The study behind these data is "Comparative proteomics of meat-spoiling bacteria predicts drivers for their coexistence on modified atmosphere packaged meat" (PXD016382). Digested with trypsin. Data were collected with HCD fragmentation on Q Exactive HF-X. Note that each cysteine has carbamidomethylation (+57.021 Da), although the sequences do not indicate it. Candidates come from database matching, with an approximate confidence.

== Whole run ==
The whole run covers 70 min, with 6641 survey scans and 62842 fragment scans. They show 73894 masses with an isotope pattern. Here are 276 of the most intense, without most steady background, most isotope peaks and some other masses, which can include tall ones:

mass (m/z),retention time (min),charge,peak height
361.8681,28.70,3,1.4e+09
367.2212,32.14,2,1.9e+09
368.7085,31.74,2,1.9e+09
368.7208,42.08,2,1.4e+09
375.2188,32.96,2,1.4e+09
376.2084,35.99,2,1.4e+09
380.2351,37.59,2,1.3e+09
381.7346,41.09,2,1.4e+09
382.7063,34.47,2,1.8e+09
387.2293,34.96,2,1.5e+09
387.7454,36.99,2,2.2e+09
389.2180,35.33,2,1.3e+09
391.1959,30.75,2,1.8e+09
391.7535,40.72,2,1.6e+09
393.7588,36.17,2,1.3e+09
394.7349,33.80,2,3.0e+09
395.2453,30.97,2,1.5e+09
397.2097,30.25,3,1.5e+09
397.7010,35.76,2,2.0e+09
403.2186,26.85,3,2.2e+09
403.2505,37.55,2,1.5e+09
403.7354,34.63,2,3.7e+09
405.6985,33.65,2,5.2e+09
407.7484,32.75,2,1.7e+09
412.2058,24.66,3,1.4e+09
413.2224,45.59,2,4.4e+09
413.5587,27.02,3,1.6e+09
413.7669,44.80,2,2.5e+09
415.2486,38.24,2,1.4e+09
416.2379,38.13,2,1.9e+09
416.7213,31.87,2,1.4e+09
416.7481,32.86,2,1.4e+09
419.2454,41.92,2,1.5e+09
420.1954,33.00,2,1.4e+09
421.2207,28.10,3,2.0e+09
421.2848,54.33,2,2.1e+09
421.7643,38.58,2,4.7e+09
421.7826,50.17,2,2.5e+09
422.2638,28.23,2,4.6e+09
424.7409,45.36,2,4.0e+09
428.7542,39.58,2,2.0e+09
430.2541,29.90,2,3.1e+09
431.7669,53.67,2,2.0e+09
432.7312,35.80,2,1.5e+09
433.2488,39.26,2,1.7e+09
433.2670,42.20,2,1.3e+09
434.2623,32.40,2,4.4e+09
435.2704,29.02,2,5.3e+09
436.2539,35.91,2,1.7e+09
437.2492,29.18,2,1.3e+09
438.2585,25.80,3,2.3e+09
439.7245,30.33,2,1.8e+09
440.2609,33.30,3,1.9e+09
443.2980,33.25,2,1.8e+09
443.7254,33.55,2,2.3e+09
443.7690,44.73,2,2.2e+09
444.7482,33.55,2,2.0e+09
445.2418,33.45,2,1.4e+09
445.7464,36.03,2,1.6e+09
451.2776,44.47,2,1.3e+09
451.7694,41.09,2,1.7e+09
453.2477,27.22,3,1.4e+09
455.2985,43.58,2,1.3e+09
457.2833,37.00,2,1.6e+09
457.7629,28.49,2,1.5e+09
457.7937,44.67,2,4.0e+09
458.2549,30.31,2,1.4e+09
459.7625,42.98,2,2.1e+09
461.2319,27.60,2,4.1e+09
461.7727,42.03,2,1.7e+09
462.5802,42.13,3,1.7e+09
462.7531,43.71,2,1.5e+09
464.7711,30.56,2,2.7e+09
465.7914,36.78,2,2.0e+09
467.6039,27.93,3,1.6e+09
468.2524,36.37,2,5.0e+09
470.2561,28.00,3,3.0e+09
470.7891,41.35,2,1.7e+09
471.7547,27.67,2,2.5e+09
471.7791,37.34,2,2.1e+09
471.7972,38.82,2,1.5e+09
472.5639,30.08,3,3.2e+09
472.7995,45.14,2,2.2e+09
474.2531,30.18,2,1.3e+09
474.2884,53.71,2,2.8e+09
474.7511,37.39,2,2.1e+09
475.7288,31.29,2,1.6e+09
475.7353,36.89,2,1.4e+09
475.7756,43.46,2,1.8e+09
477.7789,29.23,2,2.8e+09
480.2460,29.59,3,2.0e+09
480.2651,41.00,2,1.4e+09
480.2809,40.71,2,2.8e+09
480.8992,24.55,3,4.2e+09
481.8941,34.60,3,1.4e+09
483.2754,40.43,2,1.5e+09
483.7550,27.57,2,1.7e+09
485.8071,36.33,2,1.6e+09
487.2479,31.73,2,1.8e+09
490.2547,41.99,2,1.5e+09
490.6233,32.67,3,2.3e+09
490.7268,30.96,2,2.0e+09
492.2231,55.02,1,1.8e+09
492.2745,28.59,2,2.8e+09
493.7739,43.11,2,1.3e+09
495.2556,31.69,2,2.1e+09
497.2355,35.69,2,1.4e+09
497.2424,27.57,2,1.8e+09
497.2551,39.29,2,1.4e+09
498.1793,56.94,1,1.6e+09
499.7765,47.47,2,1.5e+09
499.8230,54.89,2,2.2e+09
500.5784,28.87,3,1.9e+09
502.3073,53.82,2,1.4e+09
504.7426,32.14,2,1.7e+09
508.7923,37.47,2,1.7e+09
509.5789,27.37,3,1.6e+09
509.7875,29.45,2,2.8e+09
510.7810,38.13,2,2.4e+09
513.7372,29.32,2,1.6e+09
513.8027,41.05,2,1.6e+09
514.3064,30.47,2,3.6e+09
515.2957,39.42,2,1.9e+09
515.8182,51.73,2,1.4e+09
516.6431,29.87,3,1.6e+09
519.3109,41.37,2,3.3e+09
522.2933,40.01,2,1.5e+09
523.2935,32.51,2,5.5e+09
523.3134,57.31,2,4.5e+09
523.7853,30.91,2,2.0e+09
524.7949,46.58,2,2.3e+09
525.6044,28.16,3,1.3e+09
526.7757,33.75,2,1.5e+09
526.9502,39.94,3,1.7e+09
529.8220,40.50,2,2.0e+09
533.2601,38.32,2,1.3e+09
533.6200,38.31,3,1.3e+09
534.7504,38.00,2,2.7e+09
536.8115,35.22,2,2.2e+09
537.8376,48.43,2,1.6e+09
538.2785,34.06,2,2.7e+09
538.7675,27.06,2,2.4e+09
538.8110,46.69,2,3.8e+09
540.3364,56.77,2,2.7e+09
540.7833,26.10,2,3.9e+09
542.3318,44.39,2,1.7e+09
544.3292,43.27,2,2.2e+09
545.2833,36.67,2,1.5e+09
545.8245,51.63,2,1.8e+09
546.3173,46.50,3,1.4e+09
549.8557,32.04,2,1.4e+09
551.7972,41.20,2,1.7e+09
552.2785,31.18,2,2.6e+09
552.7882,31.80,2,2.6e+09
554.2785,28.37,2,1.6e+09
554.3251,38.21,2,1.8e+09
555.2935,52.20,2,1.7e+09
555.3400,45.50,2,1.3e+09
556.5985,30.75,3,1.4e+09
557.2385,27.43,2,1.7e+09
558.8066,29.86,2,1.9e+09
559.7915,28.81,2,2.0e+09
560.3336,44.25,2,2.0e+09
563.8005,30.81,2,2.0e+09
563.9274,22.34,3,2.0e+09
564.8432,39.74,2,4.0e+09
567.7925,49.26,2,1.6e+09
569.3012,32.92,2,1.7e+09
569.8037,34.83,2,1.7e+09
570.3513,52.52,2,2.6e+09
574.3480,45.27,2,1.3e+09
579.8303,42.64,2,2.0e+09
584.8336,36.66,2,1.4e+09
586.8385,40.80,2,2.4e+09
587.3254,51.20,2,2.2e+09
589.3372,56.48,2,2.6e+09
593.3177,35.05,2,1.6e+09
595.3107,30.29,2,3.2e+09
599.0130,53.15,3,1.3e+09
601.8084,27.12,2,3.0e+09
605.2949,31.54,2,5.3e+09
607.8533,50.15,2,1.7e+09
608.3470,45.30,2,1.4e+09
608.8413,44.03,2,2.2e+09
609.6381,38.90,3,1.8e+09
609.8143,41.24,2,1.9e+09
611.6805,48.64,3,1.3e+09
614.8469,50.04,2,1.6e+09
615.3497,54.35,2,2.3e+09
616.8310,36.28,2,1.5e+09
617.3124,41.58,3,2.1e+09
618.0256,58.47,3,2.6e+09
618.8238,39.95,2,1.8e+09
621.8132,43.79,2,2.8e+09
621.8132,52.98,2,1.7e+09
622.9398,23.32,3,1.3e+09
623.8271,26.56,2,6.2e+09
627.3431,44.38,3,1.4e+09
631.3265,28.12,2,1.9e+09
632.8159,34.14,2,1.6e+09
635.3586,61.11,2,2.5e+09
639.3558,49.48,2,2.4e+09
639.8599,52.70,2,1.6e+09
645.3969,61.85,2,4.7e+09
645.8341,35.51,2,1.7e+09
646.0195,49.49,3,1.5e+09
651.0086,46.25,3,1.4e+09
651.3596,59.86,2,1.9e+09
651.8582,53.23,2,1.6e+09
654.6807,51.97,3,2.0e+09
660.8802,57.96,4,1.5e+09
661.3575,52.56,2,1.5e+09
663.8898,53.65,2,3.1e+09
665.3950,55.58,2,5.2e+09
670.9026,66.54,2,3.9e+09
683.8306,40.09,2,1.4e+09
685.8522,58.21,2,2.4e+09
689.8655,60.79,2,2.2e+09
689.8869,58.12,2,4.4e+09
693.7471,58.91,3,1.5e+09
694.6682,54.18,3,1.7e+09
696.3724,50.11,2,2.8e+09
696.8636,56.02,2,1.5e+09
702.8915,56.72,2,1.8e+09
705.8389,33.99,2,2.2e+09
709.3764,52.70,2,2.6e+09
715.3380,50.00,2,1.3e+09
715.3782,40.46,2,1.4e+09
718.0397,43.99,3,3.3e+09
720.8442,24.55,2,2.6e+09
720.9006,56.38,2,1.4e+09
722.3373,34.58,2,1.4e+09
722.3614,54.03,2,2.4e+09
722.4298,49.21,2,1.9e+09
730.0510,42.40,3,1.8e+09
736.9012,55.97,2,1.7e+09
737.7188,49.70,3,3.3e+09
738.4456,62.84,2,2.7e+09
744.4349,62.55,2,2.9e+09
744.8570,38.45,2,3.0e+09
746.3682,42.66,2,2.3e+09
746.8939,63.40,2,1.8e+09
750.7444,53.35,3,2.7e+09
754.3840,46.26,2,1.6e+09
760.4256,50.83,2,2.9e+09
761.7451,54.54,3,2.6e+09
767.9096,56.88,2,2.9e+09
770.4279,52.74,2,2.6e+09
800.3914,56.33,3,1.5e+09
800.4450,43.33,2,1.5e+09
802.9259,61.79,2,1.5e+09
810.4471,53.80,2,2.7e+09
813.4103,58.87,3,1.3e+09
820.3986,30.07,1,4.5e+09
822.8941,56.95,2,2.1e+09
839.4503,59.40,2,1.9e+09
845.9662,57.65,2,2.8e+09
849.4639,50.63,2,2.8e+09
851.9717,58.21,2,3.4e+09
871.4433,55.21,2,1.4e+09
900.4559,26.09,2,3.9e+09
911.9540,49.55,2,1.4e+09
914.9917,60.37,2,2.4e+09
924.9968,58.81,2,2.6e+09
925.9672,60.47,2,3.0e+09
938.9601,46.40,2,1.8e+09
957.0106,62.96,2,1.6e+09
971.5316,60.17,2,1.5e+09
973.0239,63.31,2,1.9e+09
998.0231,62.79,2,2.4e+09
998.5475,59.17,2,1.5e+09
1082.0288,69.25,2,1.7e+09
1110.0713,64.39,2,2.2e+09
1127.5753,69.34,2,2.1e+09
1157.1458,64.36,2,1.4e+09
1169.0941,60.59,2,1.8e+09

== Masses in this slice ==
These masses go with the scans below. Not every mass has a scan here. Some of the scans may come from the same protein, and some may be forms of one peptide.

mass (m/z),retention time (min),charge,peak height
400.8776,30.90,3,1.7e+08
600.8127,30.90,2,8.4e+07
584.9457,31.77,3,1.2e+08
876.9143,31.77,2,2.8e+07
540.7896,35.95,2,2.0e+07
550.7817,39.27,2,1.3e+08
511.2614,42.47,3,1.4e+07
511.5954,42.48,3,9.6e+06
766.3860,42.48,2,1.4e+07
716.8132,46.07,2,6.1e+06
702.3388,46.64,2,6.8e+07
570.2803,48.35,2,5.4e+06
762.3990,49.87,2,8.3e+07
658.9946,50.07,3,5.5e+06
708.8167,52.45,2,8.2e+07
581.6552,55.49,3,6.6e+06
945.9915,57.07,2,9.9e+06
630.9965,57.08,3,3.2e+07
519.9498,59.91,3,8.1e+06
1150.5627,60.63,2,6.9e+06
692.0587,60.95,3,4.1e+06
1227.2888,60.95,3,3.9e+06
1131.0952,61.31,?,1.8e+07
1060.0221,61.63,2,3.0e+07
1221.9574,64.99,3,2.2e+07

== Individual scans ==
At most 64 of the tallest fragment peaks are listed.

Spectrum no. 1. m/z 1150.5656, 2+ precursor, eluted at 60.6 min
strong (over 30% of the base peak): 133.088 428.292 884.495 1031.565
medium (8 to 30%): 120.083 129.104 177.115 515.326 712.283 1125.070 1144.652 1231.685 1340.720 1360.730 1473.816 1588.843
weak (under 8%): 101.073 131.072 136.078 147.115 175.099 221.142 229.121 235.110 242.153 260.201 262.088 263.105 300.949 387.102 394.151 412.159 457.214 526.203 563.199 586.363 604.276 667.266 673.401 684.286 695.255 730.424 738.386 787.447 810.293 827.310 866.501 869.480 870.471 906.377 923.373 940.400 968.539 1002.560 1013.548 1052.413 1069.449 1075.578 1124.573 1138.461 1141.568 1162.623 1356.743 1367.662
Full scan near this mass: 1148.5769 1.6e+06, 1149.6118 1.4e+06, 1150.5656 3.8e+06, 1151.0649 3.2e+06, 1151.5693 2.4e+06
Proposed peptides: {"YTM[Oxidation]NWDLESIFPGGSASPALK": "very high, 99%"}
From: M3 family oligoendopeptidase (RAK27_06750, A0AAW9JS55)
Annotation: {"884.50": "y10", "1031.57": "y11", "428.29": "y4", "1231.69": "y13", "1360.73": "y14", "1588.84": "y16", "515.33": "y5", "129.10": "y1-H2O", "120.08": "imm. F", "1144.65": "y12", "1473.82": "y15", "712.28": "b5", "526.20": "b4", "684.29": "a5", "147.12": "y1", "827.31": "b6", "787.45": "y9", "1052.41": "b8-NH3", "229.12": "DL internal", "673.40": "y7", "810.29": "b6-NH3", "262.09": "M[Oxidation]N internal", "695.26": "b5-NH3", "730.42": "y8", "563.20": "M[Oxidation]NWD internal", "412.16": "b3", "136.08": "imm. Y", "586.36": "y6", "394.15": "b3-H2O", "923.37": "b7-NH3", "1138.46": "b9-H2O", "940.40": "b7", "260.20": "y2", "1141.57": "precursor-H2O++", "1069.45": "b8", "1013.55": "y11-H2O", "457.21": "PGGSAS internal"}

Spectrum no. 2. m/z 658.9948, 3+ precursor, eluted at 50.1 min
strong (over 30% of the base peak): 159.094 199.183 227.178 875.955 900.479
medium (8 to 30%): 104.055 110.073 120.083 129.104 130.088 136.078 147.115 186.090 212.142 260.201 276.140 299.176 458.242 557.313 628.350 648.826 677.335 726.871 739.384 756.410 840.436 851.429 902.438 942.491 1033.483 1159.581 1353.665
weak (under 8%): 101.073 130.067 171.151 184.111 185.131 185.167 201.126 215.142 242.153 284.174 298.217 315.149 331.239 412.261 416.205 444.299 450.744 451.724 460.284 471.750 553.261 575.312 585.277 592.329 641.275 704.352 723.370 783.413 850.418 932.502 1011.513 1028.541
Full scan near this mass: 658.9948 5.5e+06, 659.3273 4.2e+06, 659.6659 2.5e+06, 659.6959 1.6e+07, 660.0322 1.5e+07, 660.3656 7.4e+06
Proposed peptides: {"M[Oxidation]KPETLDAMWQAVSSHK": "very high, 99%"}
From: M3 family oligoendopeptidase (RAK27_06750, A0AAW9JS55)
Annotation: {"159.09": "imm. W", "628.35": "y6", "129.10": "y1-H2O", "147.12": "y1", "756.41": "y7", "299.18": "QAV internal", "942.49": "y8", "1033.48": "b9", "104.06": "imm. M", "458.24": "y4", "902.44": "b8", "557.31": "y5", "212.14": "b2-CH4SO", "739.38": "y7-NH3", "110.07": "imm. H", "276.14": "b2", "130.09": "y1-NH3", "416.21": "b7++", "850.42": "y15++", "284.17": "y2", "101.07": "imm. Q", "471.75": "y8++", "451.72": "b8++", "585.28": "b5-H2O"}
Probably co-isolated: LIANIVGHMQPVEDEAIK/3 at m/z 659.70, with b2 227.18, y2 260.20, b3 298.22, y3 331.24, b4 412.26, y4 460.28, y5 575.31, y6 704.35, y8 900.48, y9 1028.54, y10 1159.58, y12 1353.67

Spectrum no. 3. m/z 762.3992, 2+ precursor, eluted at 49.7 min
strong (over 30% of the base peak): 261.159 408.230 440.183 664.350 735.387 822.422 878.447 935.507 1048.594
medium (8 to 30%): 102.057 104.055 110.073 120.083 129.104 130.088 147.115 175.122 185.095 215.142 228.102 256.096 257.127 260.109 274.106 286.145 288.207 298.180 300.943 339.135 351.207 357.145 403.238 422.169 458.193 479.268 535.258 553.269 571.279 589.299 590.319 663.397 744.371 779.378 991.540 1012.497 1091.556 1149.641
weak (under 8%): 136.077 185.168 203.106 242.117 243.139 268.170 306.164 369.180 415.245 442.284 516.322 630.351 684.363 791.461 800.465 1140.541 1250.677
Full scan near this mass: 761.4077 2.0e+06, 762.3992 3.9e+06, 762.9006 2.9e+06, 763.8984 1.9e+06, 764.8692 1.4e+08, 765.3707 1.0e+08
Proposed peptides: {"DGTTTLLSAGQAFNK": "very high, 99%"}
From: M3 family oligoendopeptidase (RAK27_06750, A0AAW9JS55)
Annotation: {"822.42": "y8", "935.51": "y9", "664.35": "y6", "735.39": "y7", "1048.59": "y10", "408.23": "y3", "261.16": "y2", "129.10": "y1-H2O", "458.19": "b5-H2O", "147.12": "y1", "479.27": "y4", "1149.64": "y11", "571.28": "b6-H2O", "357.15": "b4-H2O", "185.10": "TT-H2O internal", "256.10": "b3-H2O", "274.11": "b3", "215.14": "TL internal", "120.08": "imm. F", "130.09": "y1-NH3", "257.13": "AGQ internal", "684.36": "b7-H2O", "203.11": "TT internal"}

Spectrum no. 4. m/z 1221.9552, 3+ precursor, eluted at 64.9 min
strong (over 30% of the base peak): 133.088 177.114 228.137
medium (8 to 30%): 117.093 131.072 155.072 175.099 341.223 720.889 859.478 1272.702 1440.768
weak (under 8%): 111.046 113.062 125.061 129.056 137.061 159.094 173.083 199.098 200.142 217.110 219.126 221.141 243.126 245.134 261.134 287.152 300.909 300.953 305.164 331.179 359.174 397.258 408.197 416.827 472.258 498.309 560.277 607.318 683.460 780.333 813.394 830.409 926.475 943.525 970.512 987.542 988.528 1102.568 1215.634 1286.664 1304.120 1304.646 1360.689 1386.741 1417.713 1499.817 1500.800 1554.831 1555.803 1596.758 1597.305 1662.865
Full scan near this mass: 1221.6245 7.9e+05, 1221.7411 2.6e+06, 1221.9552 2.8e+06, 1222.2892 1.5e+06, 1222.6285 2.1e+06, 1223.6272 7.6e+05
Proposed peptides: {"INLMTEQIIDYTAEVTSWNPQLDQPTYTHLK selected as M+1": "moderate, 65%", "INLMTEQIIDYTAEVTSWN[Deamidated]PQLDQPTYTHLK": "very low, 20%", "anything else": "very low, 15%"}
A deamidated peptide is hard to tell from a heavier isotope of the unmodified one.
From: M3 family oligoendopeptidase (RAK27_06750, A0AAW9JS55)
Annotation, taking the likeliest candidate: {"228.14": "b2", "341.22": "b3", "1440.77": "y12", "859.48": "y7", "720.89": "y12++", "1102.57": "y9", "1360.69": "y23++", "1554.83": "y13", "472.26": "b4", "830.41": "b7", "987.54": "y8", "159.09": "imm. W", "813.39": "b7-NH3", "970.51": "y8-NH3", "498.31": "y4", "926.48": "b8-NH3", "1304.12": "y22++", "1417.71": "b12-H2O", "200.14": "a2", "397.26": "y3", "1215.63": "y10"}

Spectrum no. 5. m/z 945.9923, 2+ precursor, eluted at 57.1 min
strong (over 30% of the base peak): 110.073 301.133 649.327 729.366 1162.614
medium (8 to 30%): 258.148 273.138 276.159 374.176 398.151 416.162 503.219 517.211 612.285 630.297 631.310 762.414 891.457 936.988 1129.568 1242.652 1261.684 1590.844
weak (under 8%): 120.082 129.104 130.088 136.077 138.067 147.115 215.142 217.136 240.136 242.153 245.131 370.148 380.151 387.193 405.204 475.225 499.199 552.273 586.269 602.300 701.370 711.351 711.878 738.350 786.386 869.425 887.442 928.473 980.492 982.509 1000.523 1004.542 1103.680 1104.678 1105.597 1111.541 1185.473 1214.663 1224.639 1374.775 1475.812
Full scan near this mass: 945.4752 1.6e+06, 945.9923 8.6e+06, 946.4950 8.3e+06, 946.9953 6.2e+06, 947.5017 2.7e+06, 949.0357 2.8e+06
Proposed peptides: {"HYDTLVGTIEIPFEEK": "very high, 99%"}
From: M3 family oligoendopeptidase (RAK27_06750, A0AAW9JS55)
Annotation: {"649.33": "y5", "301.13": "b2", "110.07": "imm. H", "1162.61": "y10", "729.37": "b6", "1242.65": "b11", "273.14": "a2", "630.30": "b5", "1129.57": "b10", "1261.68": "y11", "762.41": "y6", "416.16": "b3", "503.22": "PFEE internal", "936.99": "precursor-H2O++", "612.29": "b5-H2O", "1590.84": "y14", "276.16": "y2", "517.21": "b4", "374.18": "PFE internal", "398.15": "b3-H2O", "891.46": "y7", "631.31": "y5-H2O", "258.15": "y2-H2O", "602.30": "a5", "387.19": "y3-H2O", "147.12": "y1", "499.20": "b4-H2O", "887.44": "b8", "405.20": "y3", "1105.60": "y9", "701.37": "a6", "1004.54": "y8", "1000.52": "b9", "129.10": "y1-H2O", "786.39": "b7", "1475.81": "y13", "245.13": "PF internal", "982.51": "b9-H2O", "711.35": "b6-H2O", "1224.64": "b11-H2O", "1374.78": "y12", "552.27": "y4", "130.09": "y1-NH3", "869.43": "b8-H2O", "217.14": "PF-CO internal", "120.08": "imm. F", "1214.66": "a11", "380.15": "YDT internal", "136.08": "imm. Y", "215.14": "TL internal"}

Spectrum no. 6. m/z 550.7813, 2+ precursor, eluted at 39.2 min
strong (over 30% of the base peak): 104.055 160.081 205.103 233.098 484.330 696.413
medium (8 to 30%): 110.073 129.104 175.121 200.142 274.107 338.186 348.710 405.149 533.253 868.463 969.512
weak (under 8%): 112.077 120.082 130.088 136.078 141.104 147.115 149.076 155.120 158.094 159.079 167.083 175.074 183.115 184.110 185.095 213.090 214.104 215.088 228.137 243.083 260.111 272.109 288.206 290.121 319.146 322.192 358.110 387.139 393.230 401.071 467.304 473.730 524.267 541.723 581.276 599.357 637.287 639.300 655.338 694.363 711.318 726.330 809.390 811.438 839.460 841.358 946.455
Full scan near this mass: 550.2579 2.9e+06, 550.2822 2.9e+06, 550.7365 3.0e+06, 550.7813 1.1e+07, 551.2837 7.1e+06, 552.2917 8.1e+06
Proposed peptides: {"MTGDPDPLVR": "very high, 99%"}
From: M3 family oligoendopeptidase (RAK27_06750, A0AAW9JS55)
Annotation: {"484.33": "y4", "696.41": "y6", "205.10": "a2", "104.06": "imm. M", "233.10": "b2", "868.46": "y8", "274.11": "TGD internal", "175.12": "y1", "969.51": "y9", "348.71": "y6++", "405.15": "b4", "272.11": "b3-H2O", "213.09": "DP internal", "215.09": "b2-H2O", "185.10": "DP-CO internal", "811.44": "y7", "159.08": "TG internal", "599.36": "y5", "387.14": "b4-H2O", "467.30": "y4-NH3", "290.12": "b3", "158.09": "y1-NH3"}

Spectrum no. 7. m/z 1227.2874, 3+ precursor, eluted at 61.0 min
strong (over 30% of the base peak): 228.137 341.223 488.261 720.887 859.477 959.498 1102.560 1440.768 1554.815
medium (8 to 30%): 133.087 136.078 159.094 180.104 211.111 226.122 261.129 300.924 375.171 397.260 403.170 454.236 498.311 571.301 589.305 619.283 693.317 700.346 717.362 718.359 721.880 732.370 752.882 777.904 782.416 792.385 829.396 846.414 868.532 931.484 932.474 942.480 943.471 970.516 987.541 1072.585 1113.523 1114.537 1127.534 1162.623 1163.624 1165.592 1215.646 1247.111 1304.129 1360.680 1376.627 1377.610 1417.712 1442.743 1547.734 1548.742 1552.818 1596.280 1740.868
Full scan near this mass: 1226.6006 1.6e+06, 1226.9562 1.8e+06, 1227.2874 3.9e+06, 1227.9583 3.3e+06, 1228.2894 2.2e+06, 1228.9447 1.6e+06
Proposed peptides: {"INLM[Oxidation]TEQIIDYTAEVTSWNPQLDQPTYTHLK selected as M+1": "very high, 99%"}
From: M3 family oligoendopeptidase (RAK27_06750, A0AAW9JS55)
Annotation: {"1440.77": "y12", "228.14": "b2", "720.89": "y12++", "859.48": "y7", "341.22": "b3", "1102.56": "y9", "1554.82": "y13", "959.50": "b8", "488.26": "b4", "1215.65": "y10", "970.52": "y8-NH3", "159.09": "imm. W", "987.54": "y8", "846.41": "b7", "1360.68": "y23++", "942.48": "b8-NH3", "718.36": "b6", "397.26": "y3", "777.90": "y13++", "375.17": "TSW internal", "136.08": "imm. Y", "498.31": "y4", "454.24": "PQLD internal", "226.12": "PQ internal", "261.13": "LM[Oxidation] internal", "1072.59": "b9", "700.35": "b6-H2O", "1304.13": "y22++", "571.30": "b5-H2O", "589.31": "b5", "1740.87": "y14", "1596.28": "y27++", "829.40": "b7-NH3", "782.42": "b7-CH4SO", "211.11": "b2-NH3"}

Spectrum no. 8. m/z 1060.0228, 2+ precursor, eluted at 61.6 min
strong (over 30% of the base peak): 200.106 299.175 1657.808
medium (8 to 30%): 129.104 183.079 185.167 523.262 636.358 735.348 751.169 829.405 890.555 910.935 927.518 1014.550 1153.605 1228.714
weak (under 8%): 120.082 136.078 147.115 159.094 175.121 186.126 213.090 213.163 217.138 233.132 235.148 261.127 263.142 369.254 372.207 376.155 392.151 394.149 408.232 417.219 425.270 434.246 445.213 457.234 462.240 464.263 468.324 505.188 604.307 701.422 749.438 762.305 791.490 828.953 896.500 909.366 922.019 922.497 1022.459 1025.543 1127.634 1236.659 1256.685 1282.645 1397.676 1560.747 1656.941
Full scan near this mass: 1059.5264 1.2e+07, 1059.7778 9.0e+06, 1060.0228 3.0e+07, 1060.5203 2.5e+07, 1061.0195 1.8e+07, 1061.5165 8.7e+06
Proposed peptides: {"AQVYPYDEGAEFIIDNFK": "very high, 99%"}
From: M3 family oligoendopeptidase (RAK27_06750, A0AAW9JS55)
Annotation: {"200.11": "b2", "299.18": "b3", "1657.81": "y14", "829.41": "y14++", "910.94": "y15++", "129.10": "y1-H2O", "183.08": "b2-NH3", "523.26": "y4", "1153.61": "y10", "434.25": "a4", "1397.68": "y12", "896.50": "y7", "136.08": "imm. Y", "233.13": "YP-CO internal", "462.24": "b4", "1282.65": "y11", "376.16": "PYD internal", "408.23": "y3", "261.13": "YP internal", "263.14": "VY internal", "1025.54": "y8", "1560.75": "y13", "235.15": "VY-CO internal", "147.12": "y1", "120.08": "imm. F", "445.21": "b4-NH3"}
Probably co-isolated: LGVVVVSHVPAIAEGVVTLMK/2 at m/z 1059.64, with b4 369.25, b5 468.32, b8 791.49, b9 890.56, y12 1228.71

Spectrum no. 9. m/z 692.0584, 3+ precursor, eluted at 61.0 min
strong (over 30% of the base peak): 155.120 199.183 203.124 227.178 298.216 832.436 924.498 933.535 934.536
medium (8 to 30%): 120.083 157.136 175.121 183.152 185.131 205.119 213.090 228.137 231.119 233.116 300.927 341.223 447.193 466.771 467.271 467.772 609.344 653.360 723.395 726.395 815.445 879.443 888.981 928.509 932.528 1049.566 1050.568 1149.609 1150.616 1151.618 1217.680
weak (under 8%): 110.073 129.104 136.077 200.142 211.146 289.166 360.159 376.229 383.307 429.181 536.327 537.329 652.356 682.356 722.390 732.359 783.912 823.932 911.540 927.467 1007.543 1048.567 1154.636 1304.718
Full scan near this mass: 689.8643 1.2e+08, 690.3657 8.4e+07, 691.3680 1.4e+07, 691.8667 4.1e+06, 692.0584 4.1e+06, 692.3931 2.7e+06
Proposed peptides: {"LIALPDFSPIKFNLSENR": "very high, 99%"}
From: M3 family oligoendopeptidase (RAK27_06750, A0AAW9JS55)
Annotation: {"832.44": "y14++", "199.18": "a2", "298.22": "b3", "227.18": "b2", "924.50": "y16++", "1217.68": "y10", "726.40": "y12++", "228.14": "NL internal", "879.44": "y7", "120.08": "imm. F", "185.13": "IA internal", "447.19": "PDFS internal", "609.34": "y10++", "213.09": "PD internal", "175.12": "y1", "888.98": "y15++", "183.15": "LP-CO internal", "157.14": "IA-CO internal", "1007.54": "y8", "289.17": "y2", "360.16": "PDF internal", "211.15": "LP internal", "200.14": "NL-CO internal", "823.93": "y14-NH3++", "783.91": "y13++", "1304.72": "y11"}

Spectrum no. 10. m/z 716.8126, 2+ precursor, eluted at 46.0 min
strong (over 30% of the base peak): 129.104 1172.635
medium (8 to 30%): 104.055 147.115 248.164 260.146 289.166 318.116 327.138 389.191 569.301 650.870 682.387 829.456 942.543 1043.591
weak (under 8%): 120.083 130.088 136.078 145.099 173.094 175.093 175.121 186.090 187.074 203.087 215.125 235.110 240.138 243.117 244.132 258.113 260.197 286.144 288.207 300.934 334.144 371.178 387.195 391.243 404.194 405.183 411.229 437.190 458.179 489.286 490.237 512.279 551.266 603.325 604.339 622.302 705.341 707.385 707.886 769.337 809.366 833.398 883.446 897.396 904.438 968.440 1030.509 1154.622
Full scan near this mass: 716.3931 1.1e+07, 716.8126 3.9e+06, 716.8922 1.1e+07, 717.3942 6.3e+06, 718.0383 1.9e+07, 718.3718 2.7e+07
Proposed peptides: {"MADFAQM[Oxidation]AFDNR": "very high, 99%"}
From: M3 family oligoendopeptidase (RAK27_06750, A0AAW9JS55)
Annotation: {"104.06": "imm. M", "318.12": "b3", "289.17": "y2", "120.08": "imm. F", "175.09": "a2", "968.44": "y8", "622.30": "y5", "904.44": "y8-CH4SO", "203.09": "b2", "769.34": "y6", "175.12": "y1", "897.40": "y7", "551.27": "y4", "833.40": "y7-CH4SO", "404.19": "y3", "705.34": "y6-CH4SO"}

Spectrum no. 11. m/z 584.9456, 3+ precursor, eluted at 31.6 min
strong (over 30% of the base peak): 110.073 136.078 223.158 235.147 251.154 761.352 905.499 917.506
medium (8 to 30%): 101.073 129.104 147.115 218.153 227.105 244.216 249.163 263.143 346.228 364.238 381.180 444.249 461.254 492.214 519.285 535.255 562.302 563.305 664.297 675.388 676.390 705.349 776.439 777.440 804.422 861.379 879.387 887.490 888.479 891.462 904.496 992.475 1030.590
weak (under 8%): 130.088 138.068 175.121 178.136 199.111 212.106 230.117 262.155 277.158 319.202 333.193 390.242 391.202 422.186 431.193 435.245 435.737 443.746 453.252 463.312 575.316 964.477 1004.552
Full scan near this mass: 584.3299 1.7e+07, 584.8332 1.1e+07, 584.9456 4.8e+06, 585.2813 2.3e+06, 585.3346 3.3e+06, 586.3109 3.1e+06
Proposed peptides: {"RPGGYCTSLPESGESR": "high, 90%"}
From: M3 family oligoendopeptidase (RAK27_06750, A0AAW9JS55)
Annotation: {"761.35": "y7", "136.08": "imm. Y", "381.18": "y7++", "535.26": "y5", "879.39": "b8", "861.38": "b8-H2O", "992.48": "b9", "664.30": "y6", "964.48": "a9", "431.19": "y4-NH3", "391.20": "y3", "262.16": "y2", "175.12": "y1"}
Probably co-isolated: YVQTLTQTGR/2 at m/z 583.82, with b2 263.14, y3 333.19, y4 461.25, y5 562.30, y6 675.39, y7 776.44, y8 904.50

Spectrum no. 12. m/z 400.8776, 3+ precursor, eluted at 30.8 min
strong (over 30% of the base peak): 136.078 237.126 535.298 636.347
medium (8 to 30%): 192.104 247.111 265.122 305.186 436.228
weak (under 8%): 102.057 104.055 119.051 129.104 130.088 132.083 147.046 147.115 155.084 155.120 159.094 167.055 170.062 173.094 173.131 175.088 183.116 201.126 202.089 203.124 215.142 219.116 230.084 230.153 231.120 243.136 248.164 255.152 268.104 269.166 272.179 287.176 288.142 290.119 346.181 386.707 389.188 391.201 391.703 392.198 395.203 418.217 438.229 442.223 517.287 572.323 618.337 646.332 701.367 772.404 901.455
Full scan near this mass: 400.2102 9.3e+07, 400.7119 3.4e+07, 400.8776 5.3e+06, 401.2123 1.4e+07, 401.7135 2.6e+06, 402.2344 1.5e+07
Proposed peptides: {"WIEAEDRPGK": "high, 90%"}
From: M3 family oligoendopeptidase (RAK27_06750, A0AAW9JS55)
Annotation: {"147.12": "y1", "129.10": "y1-H2O", "442.22": "y8-H2O++", "130.09": "y1-NH3", "159.09": "imm. W", "772.40": "y7", "272.18": "a2", "572.32": "y5", "701.37": "y6", "102.06": "imm. E", "901.46": "y8", "386.71": "y7++", "395.20": "precursor-NH3+++"}
Probably co-isolated: YTVMGTK/2 at m/z 400.21, with y2 248.16, b2 265.12, y3 305.19, y4 436.23, y5 535.30, y6 636.35

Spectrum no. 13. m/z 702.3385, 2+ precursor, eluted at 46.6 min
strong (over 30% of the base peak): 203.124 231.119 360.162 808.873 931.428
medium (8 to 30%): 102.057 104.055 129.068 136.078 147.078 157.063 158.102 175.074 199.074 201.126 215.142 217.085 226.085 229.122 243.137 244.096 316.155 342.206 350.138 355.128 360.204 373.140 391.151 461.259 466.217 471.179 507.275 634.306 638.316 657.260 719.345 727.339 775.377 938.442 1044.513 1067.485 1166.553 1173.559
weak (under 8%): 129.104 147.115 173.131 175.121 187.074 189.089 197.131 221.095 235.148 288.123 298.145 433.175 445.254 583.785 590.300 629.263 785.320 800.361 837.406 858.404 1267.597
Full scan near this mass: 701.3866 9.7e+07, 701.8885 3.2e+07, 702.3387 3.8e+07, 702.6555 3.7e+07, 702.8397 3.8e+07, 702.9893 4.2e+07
Proposed peptides: {"MVEIPDEEWQK": "very high, 99%"}
From: M3 family oligoendopeptidase (RAK27_06750, A0AAW9JS55)
Annotation: {"203.12": "a2", "931.43": "y7", "360.16": "b3", "231.12": "b2", "215.14": "EI-CO internal", "1173.56": "y9", "229.12": "VE internal", "466.22": "y7++", "104.06": "imm. M", "471.18": "PDEE internal", "461.26": "y3", "719.35": "y5", "102.06": "imm. E", "1044.51": "y8", "201.13": "VE-CO internal", "243.14": "EI internal", "657.26": "PDEEW internal", "342.21": "VEI internal", "785.32": "PDEEWQ internal", "147.12": "y1", "129.10": "y1-H2O", "590.30": "y4"}

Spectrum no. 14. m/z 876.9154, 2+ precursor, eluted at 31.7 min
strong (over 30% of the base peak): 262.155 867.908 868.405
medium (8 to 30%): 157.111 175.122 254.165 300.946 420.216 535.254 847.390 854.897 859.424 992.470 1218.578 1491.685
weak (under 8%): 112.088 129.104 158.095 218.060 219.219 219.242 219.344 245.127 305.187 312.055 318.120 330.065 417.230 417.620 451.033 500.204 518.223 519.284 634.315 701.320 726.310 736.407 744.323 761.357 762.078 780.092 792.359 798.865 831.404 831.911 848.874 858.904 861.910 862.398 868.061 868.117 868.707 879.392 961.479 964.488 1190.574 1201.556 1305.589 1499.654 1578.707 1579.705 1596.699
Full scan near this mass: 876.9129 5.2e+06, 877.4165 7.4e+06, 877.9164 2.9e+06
The same neutral mass as scan 11, in a different charge state and at about the same time. Recurring here: scan 11's b8, b9, y1, y2, y5 and y7.
Proposed peptides: {"RPGGYCTSLPESGESR": "very high, 99%"}
From: M3 family oligoendopeptidase (RAK27_06750, A0AAW9JS55)
Annotation: {"868.41": "precursor-NH3++", "262.16": "y2", "867.91": "precursor-H2O++", "535.25": "y5", "1491.69": "b14", "1218.58": "b11", "254.17": "b2", "157.11": "y1-H2O", "992.47": "b9", "175.12": "y1", "1596.70": "y15", "744.32": "y7-NH3", "1499.65": "y14", "245.13": "y2-NH3", "761.36": "y7", "112.09": "imm. R-NH3", "798.87": "y15++", "500.20": "PESGE internal", "1579.71": "y15-NH3", "961.48": "y9", "879.39": "b8", "792.36": "b7", "1190.57": "a11", "1305.59": "b12", "158.10": "y1-NH3", "1578.71": "b15", "1201.56": "b11-NH3", "518.22": "y5-NH3"}

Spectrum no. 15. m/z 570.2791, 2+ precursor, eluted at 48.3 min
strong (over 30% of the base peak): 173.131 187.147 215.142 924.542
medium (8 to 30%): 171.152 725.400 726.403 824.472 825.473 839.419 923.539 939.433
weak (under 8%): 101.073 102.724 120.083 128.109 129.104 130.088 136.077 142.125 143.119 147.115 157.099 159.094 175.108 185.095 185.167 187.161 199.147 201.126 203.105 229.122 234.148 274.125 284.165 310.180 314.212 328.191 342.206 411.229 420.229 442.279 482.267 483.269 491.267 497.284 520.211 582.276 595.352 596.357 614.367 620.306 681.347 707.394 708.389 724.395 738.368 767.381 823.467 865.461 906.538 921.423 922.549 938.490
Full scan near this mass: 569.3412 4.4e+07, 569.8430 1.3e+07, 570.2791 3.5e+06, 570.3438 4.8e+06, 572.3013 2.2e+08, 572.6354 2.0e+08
Proposed peptides: {"SIDGFEAWSK": "high, 95%"}
From: M3 family oligoendopeptidase (RAK27_06750, A0AAW9JS55)
Annotation: {"173.13": "a2", "939.43": "y8", "201.13": "b2", "147.12": "y1", "129.10": "y1-H2O", "120.08": "imm. F", "130.09": "y1-NH3", "420.23": "y3", "491.27": "y4", "234.15": "y2", "620.31": "y5", "921.42": "y8-H2O", "159.09": "imm. W", "767.38": "y6"}

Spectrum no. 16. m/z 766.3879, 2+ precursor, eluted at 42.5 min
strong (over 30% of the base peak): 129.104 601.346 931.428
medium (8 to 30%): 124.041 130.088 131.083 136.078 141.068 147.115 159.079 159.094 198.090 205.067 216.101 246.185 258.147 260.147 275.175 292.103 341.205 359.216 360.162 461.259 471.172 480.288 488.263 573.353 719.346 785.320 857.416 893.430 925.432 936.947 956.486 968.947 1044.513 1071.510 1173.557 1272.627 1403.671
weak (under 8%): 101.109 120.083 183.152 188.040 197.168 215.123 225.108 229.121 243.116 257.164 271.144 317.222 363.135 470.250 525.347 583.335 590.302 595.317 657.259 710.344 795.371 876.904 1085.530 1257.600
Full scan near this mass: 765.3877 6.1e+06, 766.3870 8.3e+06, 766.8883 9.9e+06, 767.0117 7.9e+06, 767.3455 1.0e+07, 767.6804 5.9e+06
Relative to scan 13, the neutral mass is about 128.10 Da heavier. Shared peaks include that scan's y1, y3, y4, y5, y7, y8 and y9. Shifted by that mass: that scan's b2 to 359.22 (b3 here), b3 to 488.26 (b4 here).
Proposed peptides: {"KMVEIPDEEWQK": "very high, 99%"}
From: M3 family oligoendopeptidase (RAK27_06750, A0AAW9JS55)
Annotation: {"129.10": "y1-H2O", "931.43": "y7", "601.35": "b5", "147.12": "y1", "1272.63": "y10", "1044.51": "y8", "359.22": "b3", "1173.56": "y9", "461.26": "y3", "719.35": "y5", "159.09": "imm. W", "573.35": "a5", "130.09": "y1-NH3", "260.15": "b2", "360.16": "MVE internal", "488.26": "b4", "1403.67": "y11", "1071.51": "b9", "275.18": "y2", "258.15": "y2-NH3", "341.21": "b3-H2O", "785.32": "PDEEWQ internal", "657.26": "PDEEW internal", "229.12": "VE internal", "101.11": "a1", "583.34": "b5-H2O", "590.30": "y4", "257.16": "y2-H2O", "470.25": "b4-H2O", "1257.60": "b10"}

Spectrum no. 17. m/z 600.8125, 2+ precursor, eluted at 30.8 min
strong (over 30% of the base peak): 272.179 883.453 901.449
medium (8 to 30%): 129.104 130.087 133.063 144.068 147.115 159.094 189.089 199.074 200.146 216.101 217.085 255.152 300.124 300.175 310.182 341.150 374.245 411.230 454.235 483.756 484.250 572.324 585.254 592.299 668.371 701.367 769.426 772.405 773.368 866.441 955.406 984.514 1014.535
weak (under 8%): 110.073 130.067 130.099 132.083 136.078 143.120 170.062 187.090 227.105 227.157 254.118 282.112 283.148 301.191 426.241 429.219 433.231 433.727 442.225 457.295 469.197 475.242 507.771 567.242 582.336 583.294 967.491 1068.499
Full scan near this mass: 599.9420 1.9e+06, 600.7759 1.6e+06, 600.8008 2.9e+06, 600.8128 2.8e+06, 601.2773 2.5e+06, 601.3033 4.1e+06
The same neutral mass as scan 12, in a different charge state and at about the same time. Shared peaks include scan 12's y1, y5, y6, y7 and y8.
Proposed peptides: {"WIEAEDRPGK": "very high, 99%"}
From: M3 family oligoendopeptidase (RAK27_06750, A0AAW9JS55)
Annotation: {"272.18": "a2", "901.45": "y8", "772.41": "y7", "159.09": "imm. W", "592.30": "precursor-NH3++", "1014.54": "y9", "147.12": "y1", "300.18": "b2", "129.10": "y1-H2O", "572.32": "y5", "130.09": "y1-NH3", "701.37": "y6", "457.30": "y4", "442.23": "y8-H2O++", "507.77": "y9++", "301.19": "y3", "429.22": "b3"}

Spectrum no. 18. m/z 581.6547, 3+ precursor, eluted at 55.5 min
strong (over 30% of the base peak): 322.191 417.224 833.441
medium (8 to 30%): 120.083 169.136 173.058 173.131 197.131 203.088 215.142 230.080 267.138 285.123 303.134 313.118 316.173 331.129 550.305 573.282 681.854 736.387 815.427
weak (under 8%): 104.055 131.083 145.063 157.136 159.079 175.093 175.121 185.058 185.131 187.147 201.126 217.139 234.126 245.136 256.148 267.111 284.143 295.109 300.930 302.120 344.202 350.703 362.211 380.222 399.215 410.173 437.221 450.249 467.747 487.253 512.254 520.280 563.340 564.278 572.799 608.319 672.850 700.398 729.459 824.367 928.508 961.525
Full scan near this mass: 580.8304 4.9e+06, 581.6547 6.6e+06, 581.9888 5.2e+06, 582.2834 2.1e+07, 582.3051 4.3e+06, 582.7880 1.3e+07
Proposed peptides: {"LAPVFADTLN[Deamidated]HLAGFR": "very high, 99%"}
From: M3 family oligoendopeptidase (RAK27_06750, A0AAW9JS55)
Annotation: {"322.19": "y2", "681.85": "y12++", "120.08": "imm. F", "437.22": "N[Deamidated]HLA internal", "563.34": "y5", "450.25": "y4", "175.12": "y1", "700.40": "y6", "344.20": "PVF internal", "157.14": "a2", "672.85": "y12-H2O++", "520.28": "y14+++", "572.80": "y10++", "608.32": "y11++", "185.13": "b2", "350.70": "y6++"}

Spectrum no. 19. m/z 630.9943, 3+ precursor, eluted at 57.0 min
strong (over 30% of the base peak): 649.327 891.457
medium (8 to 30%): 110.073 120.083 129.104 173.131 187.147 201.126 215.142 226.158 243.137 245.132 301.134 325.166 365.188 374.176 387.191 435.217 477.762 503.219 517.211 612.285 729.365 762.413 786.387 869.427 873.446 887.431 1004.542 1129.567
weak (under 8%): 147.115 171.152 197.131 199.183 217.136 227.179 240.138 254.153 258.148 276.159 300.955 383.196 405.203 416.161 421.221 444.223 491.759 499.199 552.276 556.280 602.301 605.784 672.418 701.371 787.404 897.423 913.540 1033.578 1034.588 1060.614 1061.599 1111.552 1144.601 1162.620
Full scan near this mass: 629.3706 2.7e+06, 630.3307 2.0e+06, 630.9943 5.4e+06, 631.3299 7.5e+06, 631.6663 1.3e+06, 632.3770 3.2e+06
Same neutral mass as scan 5, in a different charge state and at about the same time. Shared peaks include that scan's y2, y3, y4, y5, y6, y7, y8 and y10.
Proposed peptides: {"HYDTLVGTIEIPFEEK": "very high, 99%"}
From: M3 family oligoendopeptidase (RAK27_06750, A0AAW9JS55)
Annotation: {"649.33": "y5", "891.46": "y7", "729.37": "b6", "762.41": "y6", "869.43": "b8-H2O", "120.08": "imm. F", "786.39": "b7", "887.43": "b8", "374.18": "PFE internal", "243.14": "IE internal", "612.29": "b5-H2O", "517.21": "b4", "503.22": "PFEE internal", "215.14": "TL internal", "110.07": "imm. H", "325.17": "y5++", "435.22": "b8-H2O++", "365.19": "b6++", "301.13": "b2", "187.15": "TL-CO internal", "873.45": "y7-H2O", "1004.54": "y8", "1129.57": "b10", "129.10": "y1-H2O", "387.19": "y3-H2O", "245.13": "PF internal", "276.16": "y2", "491.76": "b9-H2O++", "405.20": "y3", "552.28": "y4", "258.15": "y2-H2O", "147.12": "y1", "444.22": "b8++", "556.28": "b10-H2O++", "217.14": "PF-CO internal", "1162.62": "y10", "1111.55": "b10-H2O", "499.20": "b4-H2O", "416.16": "b3", "197.13": "TL-H2O internal", "701.37": "a6", "1144.60": "y10-H2O"}

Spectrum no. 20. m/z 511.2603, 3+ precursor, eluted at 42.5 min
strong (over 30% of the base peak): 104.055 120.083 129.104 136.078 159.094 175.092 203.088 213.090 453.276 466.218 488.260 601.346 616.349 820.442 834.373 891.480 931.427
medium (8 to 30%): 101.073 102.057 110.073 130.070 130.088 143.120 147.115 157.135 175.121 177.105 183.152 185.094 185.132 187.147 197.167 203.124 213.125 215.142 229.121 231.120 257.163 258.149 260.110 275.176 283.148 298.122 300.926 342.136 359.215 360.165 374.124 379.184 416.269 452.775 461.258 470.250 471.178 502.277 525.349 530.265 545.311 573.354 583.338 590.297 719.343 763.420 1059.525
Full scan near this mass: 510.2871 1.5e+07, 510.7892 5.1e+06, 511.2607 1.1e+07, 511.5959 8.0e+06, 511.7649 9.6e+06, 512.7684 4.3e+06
The same neutral mass as scan 16, at another charge and at about the same time. The peaks in common include scan 16's b4, b5, y1, y2, y3, y4, y5 and y7.
Proposed peptides: {"KMVEIPDEEWQK": "very high, 99%"}
From: M3 family oligoendopeptidase (RAK27_06750, A0AAW9JS55)
Annotation: {"466.22": "y7++", "601.35": "b5", "488.26": "b4", "834.37": "y6", "104.06": "imm. M", "931.43": "y7", "129.10": "y1-H2O", "159.09": "imm. W", "147.12": "y1", "719.34": "y5", "461.26": "y3", "573.35": "a5", "470.25": "b4-H2O", "102.06": "imm. E", "590.30": "y4", "130.09": "y1-NH3", "258.15": "y2-NH3", "360.17": "MVE internal", "471.18": "PDEE internal", "583.34": "b5-H2O", "342.14": "PDE internal", "359.22": "b3", "275.18": "y2", "257.16": "y2-H2O", "101.07": "imm. Q", "374.12": "DEE internal"}
Probably co-isolated: MAGFAEQLR/2 at m/z 511.77, with y1 175.12, b2 203.09, b3 260.11, y3 416.27, y4 545.31, y5 616.35, y6 763.42, y7 820.44, y8 891.48

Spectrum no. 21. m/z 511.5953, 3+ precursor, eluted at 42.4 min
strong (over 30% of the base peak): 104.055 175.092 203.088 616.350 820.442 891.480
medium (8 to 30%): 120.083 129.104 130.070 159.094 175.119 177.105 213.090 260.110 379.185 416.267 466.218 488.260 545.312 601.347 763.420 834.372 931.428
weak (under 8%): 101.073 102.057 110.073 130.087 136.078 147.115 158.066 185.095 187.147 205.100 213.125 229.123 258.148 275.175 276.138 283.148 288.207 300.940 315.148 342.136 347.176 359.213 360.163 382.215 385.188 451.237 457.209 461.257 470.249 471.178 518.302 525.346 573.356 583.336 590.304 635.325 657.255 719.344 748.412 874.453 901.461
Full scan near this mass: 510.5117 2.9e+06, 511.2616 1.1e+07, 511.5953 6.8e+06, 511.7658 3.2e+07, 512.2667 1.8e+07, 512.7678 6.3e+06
Proposed peptides: {"KMVEIPDEEWQK selected as M+1": "very high, 99%"}
From: M3 family oligoendopeptidase (RAK27_06750, A0AAW9JS55)
Annotation: {"104.06": "imm. M", "466.22": "y7++", "488.26": "b4", "601.35": "b5", "834.37": "y6", "931.43": "y7", "129.10": "y1-H2O", "159.09": "imm. W", "147.12": "y1", "719.34": "y5", "102.06": "imm. E", "461.26": "y3", "470.25": "b4-H2O", "258.15": "y2-NH3", "471.18": "PDEE internal", "590.30": "y4", "275.18": "y2", "583.34": "b5-H2O", "130.09": "y1-NH3", "360.16": "MVE internal", "342.14": "PDE internal", "101.07": "imm. Q", "457.21": "y7-H2O++", "359.21": "b3"}

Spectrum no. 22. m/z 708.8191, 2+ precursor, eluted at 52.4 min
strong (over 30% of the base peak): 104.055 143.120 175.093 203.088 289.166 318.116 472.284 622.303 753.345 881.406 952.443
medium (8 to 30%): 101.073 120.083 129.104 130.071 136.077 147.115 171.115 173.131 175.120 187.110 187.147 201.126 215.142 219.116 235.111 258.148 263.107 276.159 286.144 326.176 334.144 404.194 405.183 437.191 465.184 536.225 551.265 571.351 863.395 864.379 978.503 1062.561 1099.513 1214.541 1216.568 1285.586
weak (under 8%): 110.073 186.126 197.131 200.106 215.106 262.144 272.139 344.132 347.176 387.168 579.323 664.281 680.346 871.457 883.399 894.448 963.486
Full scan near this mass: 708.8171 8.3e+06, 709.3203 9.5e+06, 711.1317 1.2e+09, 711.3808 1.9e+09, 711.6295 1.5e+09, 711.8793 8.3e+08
Compared with scan 10, this peptide measures about 15.99 Da lighter. Shared peaks include scan 10's b2, b3, y1, y2, y3, y4 and y5. Shifted by that mass: that scan's y6 to 753.35, y7 to 881.41, y8 to 952.44.
Proposed peptides: {"MADFAQMAFDNR": "high, 90%"}
From: M3 family oligoendopeptidase (RAK27_06750, A0AAW9JS55)
Annotation: {"318.12": "b3", "289.17": "y2", "753.35": "y6", "952.44": "y8", "622.30": "y5", "881.41": "y7", "175.09": "a2", "203.09": "b2", "104.06": "imm. M", "334.14": "ADF internal", "120.08": "imm. F", "551.27": "y4", "1099.51": "y9", "1214.54": "y10", "235.11": "DF-CO internal", "437.19": "a4", "864.38": "y7-NH3", "263.11": "DF internal", "404.19": "y3", "405.18": "ADFA internal", "175.12": "y1", "465.18": "b4", "536.23": "b5", "101.07": "imm. Q", "219.12": "FA internal", "863.40": "y7-H2O", "1285.59": "y11", "347.18": "FAQ internal", "272.14": "y2-NH3", "200.11": "AQ internal", "387.17": "y3-NH3", "664.28": "b6"}
Probably co-isolated: GIDVDNITHVVNYDVPVEK/3 at m/z 709.37, with y1 147.12, b2 171.12, y2 276.16, b3 286.14, y4 472.28, y5 571.35, y8 963.49, y9 1062.56

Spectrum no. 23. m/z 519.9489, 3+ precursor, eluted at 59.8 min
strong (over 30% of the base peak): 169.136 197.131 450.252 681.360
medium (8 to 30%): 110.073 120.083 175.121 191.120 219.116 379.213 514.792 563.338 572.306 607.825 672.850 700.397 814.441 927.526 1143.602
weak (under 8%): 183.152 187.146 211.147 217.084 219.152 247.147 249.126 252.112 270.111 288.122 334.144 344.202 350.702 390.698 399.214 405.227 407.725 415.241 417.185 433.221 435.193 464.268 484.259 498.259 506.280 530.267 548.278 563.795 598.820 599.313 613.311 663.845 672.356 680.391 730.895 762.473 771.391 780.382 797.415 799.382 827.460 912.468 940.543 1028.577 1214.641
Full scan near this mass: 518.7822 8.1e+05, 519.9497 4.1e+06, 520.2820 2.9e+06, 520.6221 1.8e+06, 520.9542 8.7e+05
Relative to scan 18, the neutral mass is about 185.12 Da lighter. Recurring here: that scan's y1, y4, y5, y6 and y6++.
Proposed peptides: {"PVFADTLNHLAGFR": "very high, 99%"}
From: M3 family oligoendopeptidase (RAK27_06750, A0AAW9JS55)
Annotation: {"169.14": "a2", "681.36": "y12++", "197.13": "b2", "450.25": "y4", "120.08": "imm. F", "563.34": "y5", "814.44": "y7", "700.40": "y6", "607.83": "y11++", "110.07": "imm. H", "572.31": "y10++", "514.79": "y9++", "379.21": "y3", "672.85": "y12-NH3++", "191.12": "FA-CO internal", "175.12": "y1", "927.53": "y8", "1143.60": "y10", "219.12": "FA internal", "730.90": "y13++", "334.14": "FAD internal", "219.15": "VF-CO internal", "350.70": "y6++", "407.73": "y7++", "1028.58": "y9", "599.31": "y11-NH3++", "435.19": "FADT internal", "344.20": "b3", "1214.64": "y11", "247.15": "VF internal", "672.36": "y12-H2O++", "530.27": "b5", "288.12": "ADT internal", "563.80": "y10-NH3++", "464.27": "y8++", "506.28": "y9-NH3++", "217.08": "DT internal", "613.31": "b6-H2O", "598.82": "y11-H2O++", "498.26": "b9++", "797.42": "y7-NH3", "433.22": "y4-NH3", "399.21": "y7-NH3++", "415.24": "b4", "252.11": "NH internal", "270.11": "ADT-H2O internal"}

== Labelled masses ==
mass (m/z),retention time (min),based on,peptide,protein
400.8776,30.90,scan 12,WIEAEDRPGK,M3 family oligoendopeptidase (A0AAW9JS55)
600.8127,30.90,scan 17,WIEAEDRPGK,M3 family oligoendopeptidase (A0AAW9JS55)
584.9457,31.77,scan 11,RPGGYCTSLPESGESR,M3 family oligoendopeptidase (A0AAW9JS55)
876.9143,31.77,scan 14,RPGGYCTSLPESGESR,M3 family oligoendopeptidase (A0AAW9JS55)
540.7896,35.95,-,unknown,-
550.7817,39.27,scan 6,MTGDPDPLVR,M3 family oligoendopeptidase (A0AAW9JS55)
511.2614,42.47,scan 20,KMVEIPDEEWQK,M3 family oligoendopeptidase (A0AAW9JS55)
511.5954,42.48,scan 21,KMVEIPDEEWQK selected as M+1,M3 family oligoendopeptidase (A0AAW9JS55)
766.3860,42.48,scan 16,KMVEIPDEEWQK,M3 family oligoendopeptidase (A0AAW9JS55)
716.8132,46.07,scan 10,MADFAQM[Oxidation]AFDNR,M3 family oligoendopeptidase (A0AAW9JS55)
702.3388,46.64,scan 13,MVEIPDEEWQK,M3 family oligoendopeptidase (A0AAW9JS55)
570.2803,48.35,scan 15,SIDGFEAWSK,M3 family oligoendopeptidase (A0AAW9JS55)
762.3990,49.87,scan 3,DGTTTLLSAGQAFNK,M3 family oligoendopeptidase (A0AAW9JS55)
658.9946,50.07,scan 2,M[Oxidation]KPETLDAMWQAVSSHK,M3 family oligoendopeptidase (A0AAW9JS55)
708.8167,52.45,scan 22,MADFAQMAFDNR,M3 family oligoendopeptidase (A0AAW9JS55)
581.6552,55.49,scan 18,LAPVFADTLN[Deamidated]HLAGFR,M3 family oligoendopeptidase (A0AAW9JS55)
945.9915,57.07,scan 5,HYDTLVGTIEIPFEEK,M3 family oligoendopeptidase (A0AAW9JS55)
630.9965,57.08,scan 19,HYDTLVGTIEIPFEEK,M3 family oligoendopeptidase (A0AAW9JS55)
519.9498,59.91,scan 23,PVFADTLNHLAGFR,M3 family oligoendopeptidase (A0AAW9JS55)
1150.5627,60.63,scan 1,YTM[Oxidation]NWDLESIFPGGSASPALK,M3 family oligoendopeptidase (A0AAW9JS55)
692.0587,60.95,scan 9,LIALPDFSPIKFNLSENR,M3 family oligoendopeptidase (A0AAW9JS55)
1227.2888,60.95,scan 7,INLM[Oxidation]TEQIIDYTAEVTSWNPQLDQPTYTHLK selected as M+1,M3 family oligoendopeptidase (A0AAW9JS55)
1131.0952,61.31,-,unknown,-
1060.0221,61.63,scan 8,AQVYPYDEGAEFIIDNFK,M3 family oligoendopeptidase (A0AAW9JS55)
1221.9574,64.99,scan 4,INLMTEQIIDYTAEVTSWNPQLDQPTYTHLK selected as M+1 (uncertain),M3 family oligoendopeptidase (A0AAW9JS55)

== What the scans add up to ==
- Scans 1, 2, 3, 4, 5, 6, 7, 8, 9, 10, 11, 12, 13, 14, 15, 16, 17, 18, 19, 20, 21, 22 and 23: 16 peptides of M3 family oligoendopeptidase (RAK27_06750, A0AAW9JS55). These scans cover residues 3-23, 26-56, 113-142, 161-211, 225-240, 262-278, 313-330 and 336-373 of its 603 residues.